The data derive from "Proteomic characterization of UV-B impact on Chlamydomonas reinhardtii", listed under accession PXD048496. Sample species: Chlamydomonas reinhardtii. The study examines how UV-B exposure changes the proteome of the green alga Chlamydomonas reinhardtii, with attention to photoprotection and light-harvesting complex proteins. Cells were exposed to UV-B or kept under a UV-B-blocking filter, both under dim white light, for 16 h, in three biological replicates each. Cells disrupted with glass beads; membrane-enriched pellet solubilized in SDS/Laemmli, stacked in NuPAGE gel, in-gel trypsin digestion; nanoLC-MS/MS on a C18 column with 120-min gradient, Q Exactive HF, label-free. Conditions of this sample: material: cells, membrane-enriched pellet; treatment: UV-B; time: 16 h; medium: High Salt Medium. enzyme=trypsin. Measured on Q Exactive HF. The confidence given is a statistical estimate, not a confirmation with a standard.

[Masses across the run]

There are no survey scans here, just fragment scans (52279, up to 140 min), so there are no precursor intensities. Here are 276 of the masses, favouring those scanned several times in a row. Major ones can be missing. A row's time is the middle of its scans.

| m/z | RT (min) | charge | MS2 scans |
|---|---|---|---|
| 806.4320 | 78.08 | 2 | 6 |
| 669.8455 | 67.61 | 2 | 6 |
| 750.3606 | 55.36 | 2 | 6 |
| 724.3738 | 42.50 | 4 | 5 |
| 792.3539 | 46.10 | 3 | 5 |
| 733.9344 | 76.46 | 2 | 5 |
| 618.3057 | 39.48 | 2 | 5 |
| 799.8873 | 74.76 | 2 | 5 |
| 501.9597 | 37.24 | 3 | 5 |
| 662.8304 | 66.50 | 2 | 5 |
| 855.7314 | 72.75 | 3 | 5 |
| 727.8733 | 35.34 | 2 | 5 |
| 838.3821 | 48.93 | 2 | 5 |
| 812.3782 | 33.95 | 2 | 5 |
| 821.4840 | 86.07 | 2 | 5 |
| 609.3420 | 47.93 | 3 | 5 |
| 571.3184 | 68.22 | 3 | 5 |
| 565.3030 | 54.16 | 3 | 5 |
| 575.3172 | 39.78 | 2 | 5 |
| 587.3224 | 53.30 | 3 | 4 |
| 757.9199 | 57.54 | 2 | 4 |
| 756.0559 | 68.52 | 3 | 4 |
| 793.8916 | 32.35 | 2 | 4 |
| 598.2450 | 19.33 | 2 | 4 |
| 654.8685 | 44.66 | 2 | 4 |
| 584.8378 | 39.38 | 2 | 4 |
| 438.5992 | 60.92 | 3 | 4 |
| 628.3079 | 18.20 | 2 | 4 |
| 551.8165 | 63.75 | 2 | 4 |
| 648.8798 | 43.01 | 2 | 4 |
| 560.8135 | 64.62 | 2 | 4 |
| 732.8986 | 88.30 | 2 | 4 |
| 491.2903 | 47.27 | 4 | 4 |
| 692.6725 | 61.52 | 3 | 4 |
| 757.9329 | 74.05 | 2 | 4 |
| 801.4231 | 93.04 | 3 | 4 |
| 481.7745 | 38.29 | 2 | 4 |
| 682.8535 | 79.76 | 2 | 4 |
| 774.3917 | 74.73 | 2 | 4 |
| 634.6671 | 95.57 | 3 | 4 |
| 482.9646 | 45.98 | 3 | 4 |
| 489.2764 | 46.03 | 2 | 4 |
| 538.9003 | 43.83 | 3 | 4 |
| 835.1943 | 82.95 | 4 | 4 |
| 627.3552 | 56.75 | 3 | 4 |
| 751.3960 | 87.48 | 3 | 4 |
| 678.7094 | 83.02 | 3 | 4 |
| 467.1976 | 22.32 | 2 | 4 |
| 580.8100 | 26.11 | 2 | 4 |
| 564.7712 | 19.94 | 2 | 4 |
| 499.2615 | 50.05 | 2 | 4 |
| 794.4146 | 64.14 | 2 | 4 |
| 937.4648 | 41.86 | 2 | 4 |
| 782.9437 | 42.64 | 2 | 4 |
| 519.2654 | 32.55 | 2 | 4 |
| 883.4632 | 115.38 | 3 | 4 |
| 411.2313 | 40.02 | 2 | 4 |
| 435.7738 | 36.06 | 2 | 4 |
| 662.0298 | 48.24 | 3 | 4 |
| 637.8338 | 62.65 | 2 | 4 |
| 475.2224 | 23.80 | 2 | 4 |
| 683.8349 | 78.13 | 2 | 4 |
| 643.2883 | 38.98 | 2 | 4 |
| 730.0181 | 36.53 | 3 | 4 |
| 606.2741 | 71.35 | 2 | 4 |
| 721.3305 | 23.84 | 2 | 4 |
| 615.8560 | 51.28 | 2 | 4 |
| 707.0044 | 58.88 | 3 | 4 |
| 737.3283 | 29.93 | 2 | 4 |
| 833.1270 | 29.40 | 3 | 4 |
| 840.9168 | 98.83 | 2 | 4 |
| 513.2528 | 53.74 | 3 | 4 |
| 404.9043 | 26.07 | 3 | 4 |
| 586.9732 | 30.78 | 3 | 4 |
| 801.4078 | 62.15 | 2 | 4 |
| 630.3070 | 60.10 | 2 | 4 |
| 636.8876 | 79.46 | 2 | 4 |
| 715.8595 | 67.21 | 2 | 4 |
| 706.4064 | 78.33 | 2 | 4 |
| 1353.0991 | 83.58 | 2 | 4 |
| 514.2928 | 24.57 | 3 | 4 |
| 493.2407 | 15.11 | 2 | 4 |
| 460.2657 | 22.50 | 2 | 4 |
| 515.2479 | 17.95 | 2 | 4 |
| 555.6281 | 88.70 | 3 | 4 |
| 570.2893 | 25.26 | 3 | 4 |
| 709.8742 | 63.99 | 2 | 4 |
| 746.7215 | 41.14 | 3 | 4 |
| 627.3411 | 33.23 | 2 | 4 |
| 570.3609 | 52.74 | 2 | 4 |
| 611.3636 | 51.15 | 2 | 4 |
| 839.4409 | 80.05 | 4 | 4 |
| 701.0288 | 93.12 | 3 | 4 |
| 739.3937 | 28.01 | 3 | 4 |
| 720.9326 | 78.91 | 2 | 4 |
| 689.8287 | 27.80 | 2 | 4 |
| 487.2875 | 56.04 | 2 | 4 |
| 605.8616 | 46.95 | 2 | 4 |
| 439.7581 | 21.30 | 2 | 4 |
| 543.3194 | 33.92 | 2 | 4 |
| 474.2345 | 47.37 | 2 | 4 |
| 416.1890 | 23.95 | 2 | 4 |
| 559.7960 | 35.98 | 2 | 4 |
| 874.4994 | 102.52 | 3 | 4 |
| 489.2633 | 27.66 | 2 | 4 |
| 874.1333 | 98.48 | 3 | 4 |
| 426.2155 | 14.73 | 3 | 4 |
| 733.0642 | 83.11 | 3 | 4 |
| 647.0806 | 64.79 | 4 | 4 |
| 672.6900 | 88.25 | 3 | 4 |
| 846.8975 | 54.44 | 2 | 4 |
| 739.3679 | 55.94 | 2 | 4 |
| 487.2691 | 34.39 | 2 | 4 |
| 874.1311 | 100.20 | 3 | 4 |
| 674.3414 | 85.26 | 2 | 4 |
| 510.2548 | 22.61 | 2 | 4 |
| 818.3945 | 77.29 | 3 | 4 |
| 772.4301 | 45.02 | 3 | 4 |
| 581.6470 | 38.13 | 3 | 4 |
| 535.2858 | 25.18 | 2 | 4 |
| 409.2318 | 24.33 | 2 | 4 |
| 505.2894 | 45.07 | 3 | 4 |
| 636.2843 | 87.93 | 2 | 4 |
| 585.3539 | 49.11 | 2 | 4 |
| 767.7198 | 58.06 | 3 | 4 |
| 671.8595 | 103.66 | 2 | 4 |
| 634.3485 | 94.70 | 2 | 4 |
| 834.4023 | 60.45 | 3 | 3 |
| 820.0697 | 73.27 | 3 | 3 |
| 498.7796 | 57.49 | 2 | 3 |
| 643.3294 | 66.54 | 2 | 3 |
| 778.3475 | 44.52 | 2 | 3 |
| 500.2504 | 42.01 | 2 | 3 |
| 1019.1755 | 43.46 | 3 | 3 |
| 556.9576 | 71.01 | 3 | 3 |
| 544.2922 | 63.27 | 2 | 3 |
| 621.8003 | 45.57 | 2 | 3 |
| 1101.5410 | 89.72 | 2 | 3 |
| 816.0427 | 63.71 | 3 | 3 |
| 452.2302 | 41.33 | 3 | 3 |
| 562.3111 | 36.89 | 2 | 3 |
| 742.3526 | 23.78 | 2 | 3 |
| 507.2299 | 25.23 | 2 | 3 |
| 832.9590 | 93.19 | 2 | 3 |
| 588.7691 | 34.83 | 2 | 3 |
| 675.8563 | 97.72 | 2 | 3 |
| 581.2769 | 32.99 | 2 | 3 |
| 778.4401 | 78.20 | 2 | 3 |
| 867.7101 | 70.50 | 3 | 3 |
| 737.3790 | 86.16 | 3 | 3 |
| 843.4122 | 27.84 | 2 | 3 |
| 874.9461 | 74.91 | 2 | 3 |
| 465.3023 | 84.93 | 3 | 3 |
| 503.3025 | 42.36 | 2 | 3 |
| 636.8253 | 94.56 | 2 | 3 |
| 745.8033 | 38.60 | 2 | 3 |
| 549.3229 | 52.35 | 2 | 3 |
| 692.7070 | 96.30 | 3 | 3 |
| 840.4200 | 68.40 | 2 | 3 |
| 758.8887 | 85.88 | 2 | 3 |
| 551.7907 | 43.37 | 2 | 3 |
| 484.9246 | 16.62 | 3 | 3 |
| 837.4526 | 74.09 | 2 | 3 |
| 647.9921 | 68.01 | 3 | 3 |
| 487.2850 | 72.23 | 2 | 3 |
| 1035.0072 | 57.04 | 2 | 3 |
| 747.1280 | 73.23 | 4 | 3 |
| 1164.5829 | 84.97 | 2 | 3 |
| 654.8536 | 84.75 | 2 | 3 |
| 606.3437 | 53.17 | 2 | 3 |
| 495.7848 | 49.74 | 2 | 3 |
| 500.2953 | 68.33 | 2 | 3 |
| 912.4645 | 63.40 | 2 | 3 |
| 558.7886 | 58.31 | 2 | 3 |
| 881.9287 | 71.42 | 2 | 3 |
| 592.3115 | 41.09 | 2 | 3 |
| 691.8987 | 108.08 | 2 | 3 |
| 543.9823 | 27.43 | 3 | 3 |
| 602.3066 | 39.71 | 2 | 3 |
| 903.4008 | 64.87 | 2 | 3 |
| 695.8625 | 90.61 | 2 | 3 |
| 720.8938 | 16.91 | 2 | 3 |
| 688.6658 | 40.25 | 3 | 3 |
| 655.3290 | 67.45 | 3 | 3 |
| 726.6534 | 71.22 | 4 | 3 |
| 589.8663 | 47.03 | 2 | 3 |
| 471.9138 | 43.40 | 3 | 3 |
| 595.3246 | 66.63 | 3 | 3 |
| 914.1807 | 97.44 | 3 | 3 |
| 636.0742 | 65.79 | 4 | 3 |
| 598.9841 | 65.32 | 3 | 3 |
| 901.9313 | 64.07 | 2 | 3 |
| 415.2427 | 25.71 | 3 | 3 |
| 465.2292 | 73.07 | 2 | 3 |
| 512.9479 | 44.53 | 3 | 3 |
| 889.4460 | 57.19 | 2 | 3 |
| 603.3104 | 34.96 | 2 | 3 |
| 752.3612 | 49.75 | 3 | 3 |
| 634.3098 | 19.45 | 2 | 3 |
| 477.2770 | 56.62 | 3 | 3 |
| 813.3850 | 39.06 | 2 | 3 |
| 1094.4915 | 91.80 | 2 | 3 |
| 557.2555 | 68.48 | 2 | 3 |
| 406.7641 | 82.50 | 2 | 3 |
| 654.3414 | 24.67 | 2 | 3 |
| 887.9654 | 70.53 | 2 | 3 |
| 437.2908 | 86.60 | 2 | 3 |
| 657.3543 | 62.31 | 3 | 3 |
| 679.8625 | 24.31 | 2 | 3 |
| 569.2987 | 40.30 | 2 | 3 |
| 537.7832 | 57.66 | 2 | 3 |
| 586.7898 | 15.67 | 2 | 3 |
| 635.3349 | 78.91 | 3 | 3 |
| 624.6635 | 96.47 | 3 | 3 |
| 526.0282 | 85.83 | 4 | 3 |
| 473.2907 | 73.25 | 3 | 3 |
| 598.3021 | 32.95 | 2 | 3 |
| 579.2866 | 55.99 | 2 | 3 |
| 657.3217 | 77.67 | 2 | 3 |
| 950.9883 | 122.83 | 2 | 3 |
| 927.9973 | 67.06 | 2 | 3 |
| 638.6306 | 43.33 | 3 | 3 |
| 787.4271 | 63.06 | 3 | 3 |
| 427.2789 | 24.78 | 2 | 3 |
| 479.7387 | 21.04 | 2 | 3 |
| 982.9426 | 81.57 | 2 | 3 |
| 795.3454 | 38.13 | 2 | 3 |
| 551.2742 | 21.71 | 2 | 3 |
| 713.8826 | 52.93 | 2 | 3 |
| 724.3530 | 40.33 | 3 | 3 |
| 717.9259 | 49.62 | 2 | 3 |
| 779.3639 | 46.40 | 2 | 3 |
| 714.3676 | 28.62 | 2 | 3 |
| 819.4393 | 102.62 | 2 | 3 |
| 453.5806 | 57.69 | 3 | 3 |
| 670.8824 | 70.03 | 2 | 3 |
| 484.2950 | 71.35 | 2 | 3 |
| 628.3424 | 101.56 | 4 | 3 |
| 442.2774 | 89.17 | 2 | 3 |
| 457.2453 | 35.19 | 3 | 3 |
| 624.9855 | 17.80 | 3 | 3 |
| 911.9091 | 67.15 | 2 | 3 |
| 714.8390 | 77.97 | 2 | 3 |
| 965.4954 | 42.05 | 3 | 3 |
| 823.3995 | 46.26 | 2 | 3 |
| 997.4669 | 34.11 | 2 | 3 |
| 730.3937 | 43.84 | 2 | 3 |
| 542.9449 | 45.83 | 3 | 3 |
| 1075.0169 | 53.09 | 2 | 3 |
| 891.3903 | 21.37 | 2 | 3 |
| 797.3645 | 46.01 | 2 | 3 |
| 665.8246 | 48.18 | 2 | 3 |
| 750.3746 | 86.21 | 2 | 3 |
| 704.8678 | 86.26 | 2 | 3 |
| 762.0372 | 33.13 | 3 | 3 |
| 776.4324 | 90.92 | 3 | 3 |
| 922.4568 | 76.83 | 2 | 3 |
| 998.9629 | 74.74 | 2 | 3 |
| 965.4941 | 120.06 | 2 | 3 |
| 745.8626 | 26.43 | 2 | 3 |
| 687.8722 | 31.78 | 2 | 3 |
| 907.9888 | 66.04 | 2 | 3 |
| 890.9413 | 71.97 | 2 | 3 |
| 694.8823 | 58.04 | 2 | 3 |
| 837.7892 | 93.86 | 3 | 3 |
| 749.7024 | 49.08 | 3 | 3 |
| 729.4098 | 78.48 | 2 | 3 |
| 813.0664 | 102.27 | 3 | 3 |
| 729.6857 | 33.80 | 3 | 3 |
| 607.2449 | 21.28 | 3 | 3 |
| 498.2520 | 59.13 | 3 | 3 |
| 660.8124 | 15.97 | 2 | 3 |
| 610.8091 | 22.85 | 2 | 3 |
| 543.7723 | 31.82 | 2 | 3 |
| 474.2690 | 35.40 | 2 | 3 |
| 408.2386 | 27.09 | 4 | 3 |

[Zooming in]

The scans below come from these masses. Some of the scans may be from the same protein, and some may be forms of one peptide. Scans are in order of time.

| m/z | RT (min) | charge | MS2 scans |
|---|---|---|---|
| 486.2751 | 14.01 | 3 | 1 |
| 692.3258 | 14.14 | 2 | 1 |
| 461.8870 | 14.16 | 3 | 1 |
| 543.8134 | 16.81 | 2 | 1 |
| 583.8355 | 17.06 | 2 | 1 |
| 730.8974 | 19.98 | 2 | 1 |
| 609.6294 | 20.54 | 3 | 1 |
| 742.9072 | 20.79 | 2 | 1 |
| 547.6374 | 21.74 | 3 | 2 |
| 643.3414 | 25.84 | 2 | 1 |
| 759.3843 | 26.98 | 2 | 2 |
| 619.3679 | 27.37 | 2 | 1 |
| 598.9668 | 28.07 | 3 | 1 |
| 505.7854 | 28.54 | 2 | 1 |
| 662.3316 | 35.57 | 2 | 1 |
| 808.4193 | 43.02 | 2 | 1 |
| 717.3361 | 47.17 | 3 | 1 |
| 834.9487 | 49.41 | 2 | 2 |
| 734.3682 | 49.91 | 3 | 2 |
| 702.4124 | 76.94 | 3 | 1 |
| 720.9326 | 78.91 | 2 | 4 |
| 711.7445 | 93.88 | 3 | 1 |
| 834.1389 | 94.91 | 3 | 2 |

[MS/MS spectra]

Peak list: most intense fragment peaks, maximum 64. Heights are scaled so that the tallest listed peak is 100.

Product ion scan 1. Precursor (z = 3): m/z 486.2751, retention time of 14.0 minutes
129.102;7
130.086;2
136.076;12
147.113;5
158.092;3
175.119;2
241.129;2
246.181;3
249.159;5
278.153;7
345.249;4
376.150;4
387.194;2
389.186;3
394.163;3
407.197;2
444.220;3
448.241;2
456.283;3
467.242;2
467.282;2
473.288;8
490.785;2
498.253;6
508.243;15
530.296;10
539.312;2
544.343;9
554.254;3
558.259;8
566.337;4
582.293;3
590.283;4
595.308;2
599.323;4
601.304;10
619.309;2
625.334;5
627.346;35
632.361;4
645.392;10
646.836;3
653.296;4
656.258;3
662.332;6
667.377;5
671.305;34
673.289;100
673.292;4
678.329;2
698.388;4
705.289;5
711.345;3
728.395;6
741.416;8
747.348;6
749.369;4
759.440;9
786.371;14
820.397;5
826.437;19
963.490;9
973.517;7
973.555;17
Peak labels:
147.11,y1
246.18,y2
345.25,y3
544.34,y5
645.39,y6
759.44,y7
973.52,y9
599.32,b6
698.39,b7
129.10,y1-H2O
130.09,y1-NH3
456.28,y4-NH3
741.42,y7-H2O
582.29,b6-NH3
448.24,b9-H2O++
158.09,a2
Interpretation: NAGKLDVNTAQVVK
Confidence in the match: 99%
Another precursor seems to contribute: TREGNDLYTEMK (3+), giving y2 278.15, y3 407.20, b4 444.22, y4 508.24, b5 558.26, y5 671.31, b6 673.29, b7 786.37

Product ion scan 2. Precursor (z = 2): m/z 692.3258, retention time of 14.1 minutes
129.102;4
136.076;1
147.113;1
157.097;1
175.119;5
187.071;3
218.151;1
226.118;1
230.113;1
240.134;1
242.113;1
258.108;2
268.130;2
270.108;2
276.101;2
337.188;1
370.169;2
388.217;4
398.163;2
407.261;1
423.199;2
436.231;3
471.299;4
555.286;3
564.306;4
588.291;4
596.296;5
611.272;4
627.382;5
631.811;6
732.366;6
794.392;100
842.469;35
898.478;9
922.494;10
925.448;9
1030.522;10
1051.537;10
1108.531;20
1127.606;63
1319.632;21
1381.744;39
Peak labels:
175.12,y1
436.23,y3
794.39,y6
922.49,y7
1051.54,y8
276.10,b3
Interpretation: GAM[+15.9949]GEKPFNNFR
Confidence in the match: 99%

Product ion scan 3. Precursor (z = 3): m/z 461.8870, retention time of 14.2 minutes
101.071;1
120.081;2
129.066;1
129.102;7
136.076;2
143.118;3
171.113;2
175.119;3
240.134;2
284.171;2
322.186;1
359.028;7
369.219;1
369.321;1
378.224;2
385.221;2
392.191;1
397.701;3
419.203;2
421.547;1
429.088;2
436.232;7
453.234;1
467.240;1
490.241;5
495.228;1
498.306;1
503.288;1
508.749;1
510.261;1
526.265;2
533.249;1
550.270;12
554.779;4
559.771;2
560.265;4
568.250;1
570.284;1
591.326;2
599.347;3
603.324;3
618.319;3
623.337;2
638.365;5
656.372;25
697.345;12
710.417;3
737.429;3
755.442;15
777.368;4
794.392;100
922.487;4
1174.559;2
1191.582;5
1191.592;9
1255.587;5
Same neutral mass as scan 2, at another charge and at about the same time. Recurring here: that scan's y1, y3, y6 and y7.
Peak labels:
175.12,y1
322.19,y2
436.23,y3
550.27,y4
697.35,y5
794.39,y6
397.70,y6++
922.49,y7
526.27,y8++
554.78,y9++
1255.59,y10
129.07,b2
419.20,y3-NH3
533.25,y4-NH3
777.37,y6-NH3
453.23,y7-NH3++
1191.59,y10-CH4SO
101.07,a2
120.08,imm F
Interpretation: GAM[+15.9949]GEKPFNNFR
Confidence in the match: 99%

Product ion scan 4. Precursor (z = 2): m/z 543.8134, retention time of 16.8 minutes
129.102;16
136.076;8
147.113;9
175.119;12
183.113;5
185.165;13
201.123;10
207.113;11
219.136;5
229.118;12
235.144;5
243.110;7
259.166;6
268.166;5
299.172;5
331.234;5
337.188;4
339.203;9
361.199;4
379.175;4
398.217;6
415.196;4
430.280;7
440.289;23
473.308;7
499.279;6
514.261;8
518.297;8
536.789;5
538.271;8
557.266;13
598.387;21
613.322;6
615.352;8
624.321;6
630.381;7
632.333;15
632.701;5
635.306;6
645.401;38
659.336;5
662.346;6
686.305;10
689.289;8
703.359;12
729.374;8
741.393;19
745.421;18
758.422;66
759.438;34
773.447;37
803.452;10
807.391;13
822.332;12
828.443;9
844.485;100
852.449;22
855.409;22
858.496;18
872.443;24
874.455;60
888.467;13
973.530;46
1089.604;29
Against scan 1, the neutral mass is about 370.19 Da lighter. Recurring here: that scan's y1, y7 and y9.
Peak labels:
147.11,y1
473.31,y4
759.44,y7
858.50,y8
973.53,y9
229.12,b2
129.10,y1-H2O
201.12,a2
Interpretation: LDVNTAQVVK
Confidence in the match: 99%

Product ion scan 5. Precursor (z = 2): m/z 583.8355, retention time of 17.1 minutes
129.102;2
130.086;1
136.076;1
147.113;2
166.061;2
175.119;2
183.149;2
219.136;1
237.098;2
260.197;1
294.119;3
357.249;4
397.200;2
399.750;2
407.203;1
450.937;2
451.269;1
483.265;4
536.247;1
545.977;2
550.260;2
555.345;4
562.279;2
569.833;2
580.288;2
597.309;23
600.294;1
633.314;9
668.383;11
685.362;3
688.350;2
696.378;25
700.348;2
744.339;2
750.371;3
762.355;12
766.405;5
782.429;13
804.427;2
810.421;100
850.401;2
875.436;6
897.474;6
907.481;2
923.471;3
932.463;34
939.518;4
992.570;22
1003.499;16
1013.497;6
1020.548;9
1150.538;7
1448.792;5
Peak labels:
147.11,y1
260.20,y2
357.25,y3
483.27,b4
597.31,b5
696.38,b6
810.42,b7
907.48,b8
1020.55,b9
129.10,y1-H2O
130.09,y1-NH3
580.29,b5-NH3
397.20,b7-NH3++
668.38,a6
782.43,a7
Interpretation: [+27.9949]-RIGQNVNPIK
Confidence in the match: 40%

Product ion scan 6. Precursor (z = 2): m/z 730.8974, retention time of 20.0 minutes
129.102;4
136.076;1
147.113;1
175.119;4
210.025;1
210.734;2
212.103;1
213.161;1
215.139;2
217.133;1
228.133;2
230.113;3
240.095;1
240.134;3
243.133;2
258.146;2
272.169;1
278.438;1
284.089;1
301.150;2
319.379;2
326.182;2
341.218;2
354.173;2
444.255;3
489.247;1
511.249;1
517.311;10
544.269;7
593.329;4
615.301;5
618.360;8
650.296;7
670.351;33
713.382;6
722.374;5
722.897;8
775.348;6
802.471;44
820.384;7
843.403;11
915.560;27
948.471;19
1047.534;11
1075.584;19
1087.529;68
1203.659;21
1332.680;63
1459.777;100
Peak labels:
175.12,y1
517.31,y4
618.36,y5
802.47,y7
915.56,y8
1075.58,y9
1203.66,y10
1332.68,y11
258.15,b2
593.33,y10-H2O++
240.13,b2-H2O
722.37,precursor-NH3++
Interpretation: KEQC[+57.0215]LALTTQLR
Confidence in the match: 99%

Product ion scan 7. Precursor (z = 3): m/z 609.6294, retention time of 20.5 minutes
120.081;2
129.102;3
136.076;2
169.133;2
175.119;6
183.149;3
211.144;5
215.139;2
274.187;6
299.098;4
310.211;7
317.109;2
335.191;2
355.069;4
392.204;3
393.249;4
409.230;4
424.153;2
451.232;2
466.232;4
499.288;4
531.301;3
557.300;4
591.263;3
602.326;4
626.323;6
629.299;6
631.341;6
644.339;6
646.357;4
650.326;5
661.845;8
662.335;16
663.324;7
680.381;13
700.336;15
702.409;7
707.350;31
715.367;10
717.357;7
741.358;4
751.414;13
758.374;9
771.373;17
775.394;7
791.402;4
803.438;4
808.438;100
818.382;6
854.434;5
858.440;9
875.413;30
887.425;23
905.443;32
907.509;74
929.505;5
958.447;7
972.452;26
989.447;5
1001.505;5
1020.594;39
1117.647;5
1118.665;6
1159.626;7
Peak labels:
175.12,y1
451.23,y3
650.33,y6
707.35,y7
905.44,y9
591.26,y11++
499.29,b4
646.36,b5
775.39,b6
887.43,y9-H2O
758.37,b6-NH3
858.44,b7-CH4SO
818.38,b15-NH3++
424.15,internal FEM[+15.9949]
120.08,imm F
Interpretation: KEQIFEM[+15.9949]PTGGAAIM[+31.9898]R
Confidence in the match: 90%

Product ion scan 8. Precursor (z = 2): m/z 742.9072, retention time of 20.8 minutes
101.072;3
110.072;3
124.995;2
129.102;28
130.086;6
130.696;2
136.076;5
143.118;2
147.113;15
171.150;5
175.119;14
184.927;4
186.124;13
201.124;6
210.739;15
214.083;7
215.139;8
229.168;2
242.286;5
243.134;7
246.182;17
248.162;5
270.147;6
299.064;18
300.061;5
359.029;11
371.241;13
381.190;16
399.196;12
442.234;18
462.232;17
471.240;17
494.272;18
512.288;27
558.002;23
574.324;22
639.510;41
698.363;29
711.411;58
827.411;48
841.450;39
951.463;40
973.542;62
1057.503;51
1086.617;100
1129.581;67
Peak labels:
147.11,y1
246.18,y2
973.54,y9
1086.62,y10
214.08,b2
399.20,b4
512.29,b5
471.24,b9++
129.10,y1-H2O
130.09,y1-NH3
381.19,b4-H2O
494.27,b5-H2O
462.23,b9-H2O++
442.23,internal LDVN
101.07,imm Q
Interpretation: [+27.9949]-NAGKLDVNTAQVVK
Confidence in the match: 40%

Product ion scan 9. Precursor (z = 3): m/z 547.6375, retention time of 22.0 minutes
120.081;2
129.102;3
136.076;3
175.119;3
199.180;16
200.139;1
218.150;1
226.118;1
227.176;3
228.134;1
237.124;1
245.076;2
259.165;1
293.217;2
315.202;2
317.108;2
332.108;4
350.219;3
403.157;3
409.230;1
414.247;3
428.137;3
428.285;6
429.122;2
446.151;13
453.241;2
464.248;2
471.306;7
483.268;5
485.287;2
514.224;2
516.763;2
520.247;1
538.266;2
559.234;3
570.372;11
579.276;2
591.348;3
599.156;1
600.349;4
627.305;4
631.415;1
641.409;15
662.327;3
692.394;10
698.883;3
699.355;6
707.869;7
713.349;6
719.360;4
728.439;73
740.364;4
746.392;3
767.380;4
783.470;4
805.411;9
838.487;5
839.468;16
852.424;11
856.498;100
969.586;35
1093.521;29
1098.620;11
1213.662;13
Peak labels:
218.15,y2
315.20,y3
471.31,y4
570.37,y5
641.41,y6
728.44,y7
856.50,y8
969.59,y9
1098.62,y10
1213.66,y11
707.87,y13++
227.18,b2
129.10,y1-H2O
200.14,y2-H2O
838.49,y8-H2O
839.47,y8-NH3
699.36,y13-NH3++
199.18,a2
228.13,internal IN
245.08,internal DE
317.11,internal NSD
332.11,internal SDE
414.25,internal SAVR
446.15,internal NSDE
Interpretation: LINSDEIQSAVRPAK
Confidence in the match: 99%

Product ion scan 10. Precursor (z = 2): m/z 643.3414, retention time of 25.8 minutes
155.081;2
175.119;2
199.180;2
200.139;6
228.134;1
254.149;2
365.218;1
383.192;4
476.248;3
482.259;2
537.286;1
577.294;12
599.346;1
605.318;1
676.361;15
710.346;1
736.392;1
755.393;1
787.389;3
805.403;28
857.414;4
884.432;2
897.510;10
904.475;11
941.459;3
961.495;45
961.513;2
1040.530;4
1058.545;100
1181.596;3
Peak labels:
175.12,y1
476.25,y4
577.29,y5
676.36,y6
805.40,y7
904.48,y8
961.50,y9
1058.55,y10
228.13,b2
787.39,y7-H2O
1040.53,y10-H2O
200.14,a2
155.08,internal PG
254.15,internal PGV
383.19,internal PGVE
482.26,internal PGVEV
Interpretation: NLPGVEVTSVDR
Confidence in the match: 99%

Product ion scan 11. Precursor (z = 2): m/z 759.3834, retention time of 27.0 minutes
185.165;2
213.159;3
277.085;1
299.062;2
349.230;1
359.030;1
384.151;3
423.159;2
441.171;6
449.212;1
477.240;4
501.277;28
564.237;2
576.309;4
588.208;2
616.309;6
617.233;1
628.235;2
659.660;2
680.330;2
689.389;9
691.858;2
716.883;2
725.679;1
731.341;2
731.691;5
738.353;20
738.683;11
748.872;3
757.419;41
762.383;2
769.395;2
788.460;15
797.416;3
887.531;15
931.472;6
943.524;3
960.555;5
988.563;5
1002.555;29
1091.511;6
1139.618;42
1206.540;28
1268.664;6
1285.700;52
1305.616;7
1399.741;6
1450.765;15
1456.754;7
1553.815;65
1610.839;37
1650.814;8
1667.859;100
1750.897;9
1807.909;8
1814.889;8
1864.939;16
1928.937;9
Peak labels:
501.28,y5
616.31,y6
1091.51,y10
1206.54,y11
1305.62,y12
213.16,b2
185.17,a2
Interpretation: VLVDC[+57.0215]TTLDPGTAR
Confidence in the match: 90%

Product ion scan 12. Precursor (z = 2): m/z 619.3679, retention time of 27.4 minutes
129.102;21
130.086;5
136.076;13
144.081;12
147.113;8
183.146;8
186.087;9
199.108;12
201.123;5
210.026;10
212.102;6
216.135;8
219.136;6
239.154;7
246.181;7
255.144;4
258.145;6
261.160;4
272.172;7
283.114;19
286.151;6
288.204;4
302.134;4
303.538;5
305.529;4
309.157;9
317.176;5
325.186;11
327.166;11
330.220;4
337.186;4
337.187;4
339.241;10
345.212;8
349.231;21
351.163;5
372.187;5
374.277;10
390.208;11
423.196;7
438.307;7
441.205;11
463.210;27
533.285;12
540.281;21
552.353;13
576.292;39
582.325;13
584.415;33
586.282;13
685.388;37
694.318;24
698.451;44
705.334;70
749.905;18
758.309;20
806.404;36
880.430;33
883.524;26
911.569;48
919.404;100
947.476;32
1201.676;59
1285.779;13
Peak labels:
147.11,y1
246.18,y2
374.28,y3
584.42,y5
698.45,y6
911.57,y8
199.11,b2
327.17,b3
441.21,b4
540.28,b5
129.10,y1-H2O
130.09,y1-NH3
309.16,b3-H2O
423.20,b4-H2O
325.19,internal NPI
339.24,internal PIK
438.31,internal PIKV
Interpretation: [+27.9949]-IGQNVNPIKVK
Confidence in the match: 80%

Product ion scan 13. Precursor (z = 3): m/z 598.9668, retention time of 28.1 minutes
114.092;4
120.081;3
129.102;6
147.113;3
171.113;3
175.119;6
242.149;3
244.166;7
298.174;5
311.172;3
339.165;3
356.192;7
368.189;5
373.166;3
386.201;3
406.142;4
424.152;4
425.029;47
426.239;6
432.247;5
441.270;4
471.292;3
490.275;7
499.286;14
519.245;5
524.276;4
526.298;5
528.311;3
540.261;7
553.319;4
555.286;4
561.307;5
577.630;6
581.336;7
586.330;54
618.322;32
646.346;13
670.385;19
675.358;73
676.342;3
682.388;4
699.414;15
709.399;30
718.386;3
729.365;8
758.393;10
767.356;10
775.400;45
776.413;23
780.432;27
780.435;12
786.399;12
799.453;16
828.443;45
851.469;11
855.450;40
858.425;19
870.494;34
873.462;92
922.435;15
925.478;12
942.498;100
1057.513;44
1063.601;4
Relative to scan 7, the neutral mass is about 31.99 Da lighter. The peaks in common include scan 7's b4, b5, b6 and y1. Moved by the same mass: scan 7's y7 to 675.36, y9 to 873.46.
Peak labels:
175.12,y1
490.28,y4
561.31,y5
675.36,y7
776.41,y8
873.46,y9
386.20,b3
499.29,b4
646.35,b5
775.40,b6
922.44,b7
758.39,y8-H2O
855.45,y9-H2O
368.19,b3-H2O
471.29,a4
577.63,precursor-CH4SO+++
406.14,internal FEM[+15.9949]-H2O
424.15,internal FEM[+15.9949]
120.08,imm F
Interpretation: KEQIFEM[+15.9949]PTGGAAIMR
Confidence in the match: 99%

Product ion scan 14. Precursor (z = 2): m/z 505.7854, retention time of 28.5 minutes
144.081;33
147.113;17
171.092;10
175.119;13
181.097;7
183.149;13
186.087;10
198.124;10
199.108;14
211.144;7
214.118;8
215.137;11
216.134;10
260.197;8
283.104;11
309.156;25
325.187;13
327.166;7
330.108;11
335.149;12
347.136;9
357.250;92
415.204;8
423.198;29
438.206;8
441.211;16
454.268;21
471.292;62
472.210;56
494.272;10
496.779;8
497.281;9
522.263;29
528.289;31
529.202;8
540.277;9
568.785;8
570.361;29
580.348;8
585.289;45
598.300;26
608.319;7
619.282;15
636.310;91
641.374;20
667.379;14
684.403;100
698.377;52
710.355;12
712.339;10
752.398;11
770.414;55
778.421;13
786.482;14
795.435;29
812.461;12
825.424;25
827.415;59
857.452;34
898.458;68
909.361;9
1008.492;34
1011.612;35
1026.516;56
Peak labels:
147.11,y1
260.20,y2
357.25,y3
471.29,y4
570.36,y5
684.40,y6
812.46,y7
199.11,b2
327.17,b3
441.21,b4
540.28,b5
454.27,y4-NH3
667.38,y6-NH3
795.44,y7-NH3
181.10,b2-H2O
309.16,b3-H2O
423.20,b4-H2O
522.26,b5-H2O
636.31,b6-H2O
496.78,precursor-H2O++
183.15,internal PI-CO
186.09,internal GQ
211.14,internal PI
214.12,internal NV
325.19,internal NPI
497.28,precursor-H2O++ M+1
Interpretation: [+27.9949]-IGQNVNPIK
Confidence in the match: 85%

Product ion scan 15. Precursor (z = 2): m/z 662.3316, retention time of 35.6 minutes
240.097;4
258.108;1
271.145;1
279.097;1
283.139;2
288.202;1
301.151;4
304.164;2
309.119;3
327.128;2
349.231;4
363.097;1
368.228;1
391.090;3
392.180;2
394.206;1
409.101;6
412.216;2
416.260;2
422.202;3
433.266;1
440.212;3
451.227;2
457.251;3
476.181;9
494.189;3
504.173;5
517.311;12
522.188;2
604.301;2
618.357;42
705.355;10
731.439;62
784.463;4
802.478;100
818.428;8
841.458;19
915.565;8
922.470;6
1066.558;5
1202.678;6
Against scan 6, this peptide measures about 137.13 Da lighter. The peaks in common include that scan's y4, y5, y7 and y8.
Peak labels:
288.20,y2
416.26,y3
517.31,y4
618.36,y5
731.44,y6
802.48,y7
915.57,y8
1066.56,y9
258.11,b2
409.10,b3
522.19,b4
784.46,y7-H2O
240.10,b2-H2O
391.09,b3-H2O
504.17,b4-H2O
494.19,a4
Interpretation: EQC[+47.9847]LALTTQLR
Confidence in the match: 90%

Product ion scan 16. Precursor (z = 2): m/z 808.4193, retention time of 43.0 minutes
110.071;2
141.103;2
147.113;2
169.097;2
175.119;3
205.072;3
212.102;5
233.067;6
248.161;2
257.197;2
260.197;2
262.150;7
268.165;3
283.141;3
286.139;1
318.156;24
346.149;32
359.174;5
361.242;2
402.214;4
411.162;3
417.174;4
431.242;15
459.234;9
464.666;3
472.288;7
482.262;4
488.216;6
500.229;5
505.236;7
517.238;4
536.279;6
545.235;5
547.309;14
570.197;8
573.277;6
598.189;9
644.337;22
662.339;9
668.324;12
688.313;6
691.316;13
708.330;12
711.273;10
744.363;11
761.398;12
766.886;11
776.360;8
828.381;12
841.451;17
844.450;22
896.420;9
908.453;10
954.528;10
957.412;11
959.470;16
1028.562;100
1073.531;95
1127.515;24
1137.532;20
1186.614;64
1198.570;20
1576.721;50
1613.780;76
Peak labels:
147.11,y1
248.16,y2
361.24,y3
547.31,y5
662.34,y6
761.40,y7
1028.56,y10
1186.61,y12
169.10,b2
283.14,b3
517.24,b5
644.34,y6-H2O
744.36,y7-NH3
141.10,a2
268.17,internal PAV
359.17,internal PNF
482.26,internal PAVVD
Interpretation: APNFSAPAVVDGEITK
Confidence in the match: 99%

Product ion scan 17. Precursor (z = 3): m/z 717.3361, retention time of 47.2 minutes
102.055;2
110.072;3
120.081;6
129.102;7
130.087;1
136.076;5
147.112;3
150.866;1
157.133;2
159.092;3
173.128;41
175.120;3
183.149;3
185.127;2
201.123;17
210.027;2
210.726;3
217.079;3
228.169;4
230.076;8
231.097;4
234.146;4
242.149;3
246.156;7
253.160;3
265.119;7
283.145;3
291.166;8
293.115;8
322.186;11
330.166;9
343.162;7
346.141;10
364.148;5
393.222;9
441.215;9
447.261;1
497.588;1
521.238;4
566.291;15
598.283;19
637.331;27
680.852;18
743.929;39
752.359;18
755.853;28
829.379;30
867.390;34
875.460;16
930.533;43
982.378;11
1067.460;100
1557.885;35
Peak labels:
147.11,y1
234.15,y2
291.17,y3
566.29,y6
637.33,y7
752.36,y8
867.39,y9
1067.46,y11
598.28,y12++
755.85,y15++
829.38,y16++
201.12,b2
330.17,b3
129.10,y1-H2O
130.09,y1-NH3
173.13,a2
228.17,internal VK
265.12,internal EY-CO
293.12,internal EY
346.14,internal FSE-H2O
364.15,internal FSE
102.06,imm E
120.08,imm F
136.08,imm Y
Interpretation: SLEYFSEVKEADDAGAFGSK
Confidence in the match: 99%

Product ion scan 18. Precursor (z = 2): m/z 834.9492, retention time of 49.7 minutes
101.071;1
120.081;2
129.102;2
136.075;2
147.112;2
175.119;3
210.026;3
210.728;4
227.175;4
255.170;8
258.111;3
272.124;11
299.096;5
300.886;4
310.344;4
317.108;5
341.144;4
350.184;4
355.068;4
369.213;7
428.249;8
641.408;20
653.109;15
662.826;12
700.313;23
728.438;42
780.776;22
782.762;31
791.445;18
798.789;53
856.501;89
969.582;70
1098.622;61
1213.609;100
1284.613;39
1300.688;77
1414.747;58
Compared with scan 9, this peptide measures about 27.99 Da heavier. Recurring here: scan 9's y6, y7, y8, y9 and y10. Shifted by that mass: scan 9's b2 to 255.17.
Peak labels:
147.11,y1
641.41,y6
728.44,y7
856.50,y8
969.58,y9
1098.62,y10
1300.69,y12
1414.75,y13
255.17,b2
369.21,b3
700.31,b6
129.10,y1-H2O
227.18,a2
299.10,internal NSD-H2O
317.11,internal NSD
101.07,imm Q
Interpretation: [+27.9949]-LINSDEIQSAVRPAK
Confidence in the match: 85%

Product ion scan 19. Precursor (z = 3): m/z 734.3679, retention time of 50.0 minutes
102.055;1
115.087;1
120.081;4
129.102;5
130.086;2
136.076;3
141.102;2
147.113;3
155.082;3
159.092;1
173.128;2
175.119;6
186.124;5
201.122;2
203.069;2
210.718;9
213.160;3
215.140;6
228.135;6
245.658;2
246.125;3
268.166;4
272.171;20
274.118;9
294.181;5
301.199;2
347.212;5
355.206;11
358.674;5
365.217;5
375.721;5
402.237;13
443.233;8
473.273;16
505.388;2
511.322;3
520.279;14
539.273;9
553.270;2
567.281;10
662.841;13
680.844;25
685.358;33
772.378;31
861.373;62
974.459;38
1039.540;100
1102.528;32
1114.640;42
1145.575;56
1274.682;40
Peak labels:
147.11,y1
402.24,y4
473.27,y5
685.36,y7
772.38,y8
443.23,y9++
1039.54,y11
520.28,y11++
274.12,b2
129.10,y1-H2O
130.09,y1-NH3
228.14,y5-H2O++
861.37,b7-H2O
246.13,a2
155.08,internal PG
173.13,internal IS-CO
201.12,internal IS
268.17,internal PGI
294.18,internal PVP
567.28,internal PGISPD
136.08,imm Y
159.09,imm W
Interpretation: SWVSQQYSPVPGISPDAPASK
Confidence in the match: 90%

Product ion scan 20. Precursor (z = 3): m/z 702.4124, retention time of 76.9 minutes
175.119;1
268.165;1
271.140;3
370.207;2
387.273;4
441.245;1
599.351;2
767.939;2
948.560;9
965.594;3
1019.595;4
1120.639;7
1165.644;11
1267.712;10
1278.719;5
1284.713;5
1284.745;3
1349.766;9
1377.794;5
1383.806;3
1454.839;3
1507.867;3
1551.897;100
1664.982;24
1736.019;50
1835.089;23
Peak labels:
175.12,y1
387.27,y3
599.35,y5
965.59,y8
1284.75,y11
1383.81,y12
1454.84,y13
1551.90,y14
1664.98,y15
1736.02,y16
1835.09,y17
271.14,b3
370.21,b4
441.25,b5
948.56,y8-NH3
1019.60,y9-NH3
1120.64,y10-NH3
1267.71,y11-NH3
767.94,y14-NH3++
268.17,internal PAV
Interpretation: AAQVALPAVFTAPIRPDIVR
Confidence in the match: 99%

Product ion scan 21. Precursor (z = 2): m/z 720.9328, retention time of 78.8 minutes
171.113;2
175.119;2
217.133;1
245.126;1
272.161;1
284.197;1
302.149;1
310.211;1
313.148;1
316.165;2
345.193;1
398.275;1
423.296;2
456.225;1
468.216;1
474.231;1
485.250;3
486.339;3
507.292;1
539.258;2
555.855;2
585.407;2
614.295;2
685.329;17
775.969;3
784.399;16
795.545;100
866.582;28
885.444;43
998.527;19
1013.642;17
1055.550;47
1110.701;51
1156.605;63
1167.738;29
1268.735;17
Peak labels:
175.12,y1
486.34,y4
585.41,y5
795.55,y7
398.28,y7++
866.58,y8
1013.64,y9
1110.70,y10
555.86,y10++
313.15,b4-H2O
217.13,internal PF-CO
245.13,internal PF
302.15,internal GPF
310.21,internal PLV
316.17,internal PFA
423.30,internal PLVI
Interpretation: ATTGPFAPLVIVVR
Confidence in the match: 99%

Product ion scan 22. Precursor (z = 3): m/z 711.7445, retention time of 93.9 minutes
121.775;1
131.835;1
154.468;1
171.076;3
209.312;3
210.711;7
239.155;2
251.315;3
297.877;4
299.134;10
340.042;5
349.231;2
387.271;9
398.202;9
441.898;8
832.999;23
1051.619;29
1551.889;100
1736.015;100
Peak labels:
387.27,y3
1551.89,y14
833.00,y15++
1736.02,y16
171.08,b2
299.13,b3
398.20,b4
Interpretation: [+27.9949]-AAQVALPAVFTAPIRPDIVR
Confidence in the match: 35%

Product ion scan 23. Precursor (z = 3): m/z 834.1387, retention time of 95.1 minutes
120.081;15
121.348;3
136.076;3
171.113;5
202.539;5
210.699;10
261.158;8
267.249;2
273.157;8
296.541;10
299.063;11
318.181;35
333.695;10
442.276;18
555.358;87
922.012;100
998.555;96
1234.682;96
Peak labels:
442.28,y4
555.36,y5
998.56,y9
1234.68,y11
922.01,y17++
171.11,b2
318.18,b3
261.16,internal LF
120.08,imm F
Interpretation: GLFIINPQGVVQHVTINDLPIGR
Confidence in the match: 90%

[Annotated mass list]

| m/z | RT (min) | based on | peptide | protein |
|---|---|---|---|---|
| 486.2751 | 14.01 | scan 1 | NAGKLDVNTAQVVK | Homoserine kinase (A8I826) |
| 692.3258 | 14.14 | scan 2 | GAM[+15.9949]GEKPFNNFR | Uncharacterized protein (A8I547) |
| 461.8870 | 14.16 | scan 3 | GAM[+15.9949]GEKPFNNFR | Uncharacterized protein (A8I547) |
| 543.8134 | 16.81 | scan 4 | LDVNTAQVVK | Homoserine kinase (A8I826) |
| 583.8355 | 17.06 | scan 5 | [+27.9949]-RIGQNVNPIK (only a guess) | psaD, if the peptide is right |
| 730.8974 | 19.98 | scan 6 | KEQC[+57.0215]LALTTQLR | psaD |
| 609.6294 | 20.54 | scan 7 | KEQIFEM[+15.9949]PTGGAAIM[+31.9898]R | psaD |
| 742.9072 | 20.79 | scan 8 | [+27.9949]-NAGKLDVNTAQVVK (only a guess) | Homoserine kinase (A8I826), if the peptide is right |
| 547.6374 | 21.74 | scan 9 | LINSDEIQSAVRPAK | Large ribosomal subunit protein uL4 C-terminal domain-containing protein (A8J0I0) |
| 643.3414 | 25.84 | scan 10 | NLPGVEVTSVDR | Large ribosomal subunit protein uL4 C-terminal domain-containing protein (A8J0I0) |
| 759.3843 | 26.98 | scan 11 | VLVDC[+57.0215]TTLDPGTAR | 3-hydroxyisobutyrate dehydrogenase (A0A2K3CYQ5) |
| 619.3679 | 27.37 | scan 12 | [+27.9949]-IGQNVNPIKVK (uncertain) | psaD, if the peptide is right |
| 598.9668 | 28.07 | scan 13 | KEQIFEM[+15.9949]PTGGAAIMR | psaD |
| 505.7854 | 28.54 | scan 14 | [+27.9949]-IGQNVNPIK | psaD |
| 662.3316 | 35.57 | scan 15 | EQC[+47.9847]LALTTQLR | psaD |
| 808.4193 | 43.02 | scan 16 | APNFSAPAVVDGEITK | thioredoxin-dependent peroxiredoxin (A0A2K3CRX7) |
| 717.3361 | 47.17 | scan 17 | SLEYFSEVKEADDAGAFGSK | thioredoxin-dependent peroxiredoxin (A0A2K3CRX7) |
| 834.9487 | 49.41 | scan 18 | [+27.9949]-LINSDEIQSAVRPAK | Large ribosomal subunit protein uL4 C-terminal domain-containing protein (A8J0I0) |
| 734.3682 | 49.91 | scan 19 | SWVSQQYSPVPGISPDAPASK | 3-hydroxyisobutyrate dehydrogenase (A0A2K3CYQ5) |
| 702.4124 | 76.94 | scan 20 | AAQVALPAVFTAPIRPDIVR | Large ribosomal subunit protein uL4 C-terminal domain-containing protein (A8J0I0) |
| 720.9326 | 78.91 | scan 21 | ATTGPFAPLVIVVR | Uncharacterized protein (A8I547) |
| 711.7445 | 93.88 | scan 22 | [+27.9949]-AAQVALPAVFTAPIRPDIVR (only a guess) | Large ribosomal subunit protein uL4 C-terminal domain-containing protein (A8J0I0), if the peptide is right |
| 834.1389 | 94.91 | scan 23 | GLFIINPQGVVQHVTINDLPIGR | thioredoxin-dependent peroxiredoxin (A0A2K3CRX7) |

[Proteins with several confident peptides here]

- Scans 1 and 4: 2 peptides of Homoserine kinase (CHLRE_02g082250v5, A8I826). These scans cover residues 336-349 of its 358 residues. Scan 8 may belong here too.
- Scans 2, 3 and 21: 2 peptides of Uncharacterized protein (CHLRE_05g242400v5, A8I547). These scans cover residues 73-98 of its 141 residues.
- Scans 6, 7, 13, 14 and 15: 4 peptides of Photosystem I reaction center subunit II, chloroplastic (psaD, Q39615). These scans cover residues 92-107, 118-129 and 175-183 of its 196 residues. Scans 5 and 12 may belong here too.
- Scans 9, 10, 18 and 20: 3 peptides of Large ribosomal subunit protein uL4 C-terminal domain-containing protein (CHLRE_09g397697v5, A8J0I0). These scans cover residues 19-38, 223-234 and 292-306 of its 410 residues. Scan 22 may belong here too.
- Scans 11 and 19: 2 peptides of 3-hydroxyisobutyrate dehydrogenase (CHLRE_14g630859v5, A0A2K3CYQ5). These scans cover residues 162-175 and 302-322 of its 403 residues.
- Scans 16, 17 and 23: 3 peptides of thioredoxin-dependent peroxiredoxin (CHLRE_17g743897v5, A0A2K3CRX7). These scans cover residues 83-98, 199-221 and 261-280 of its 387 residues.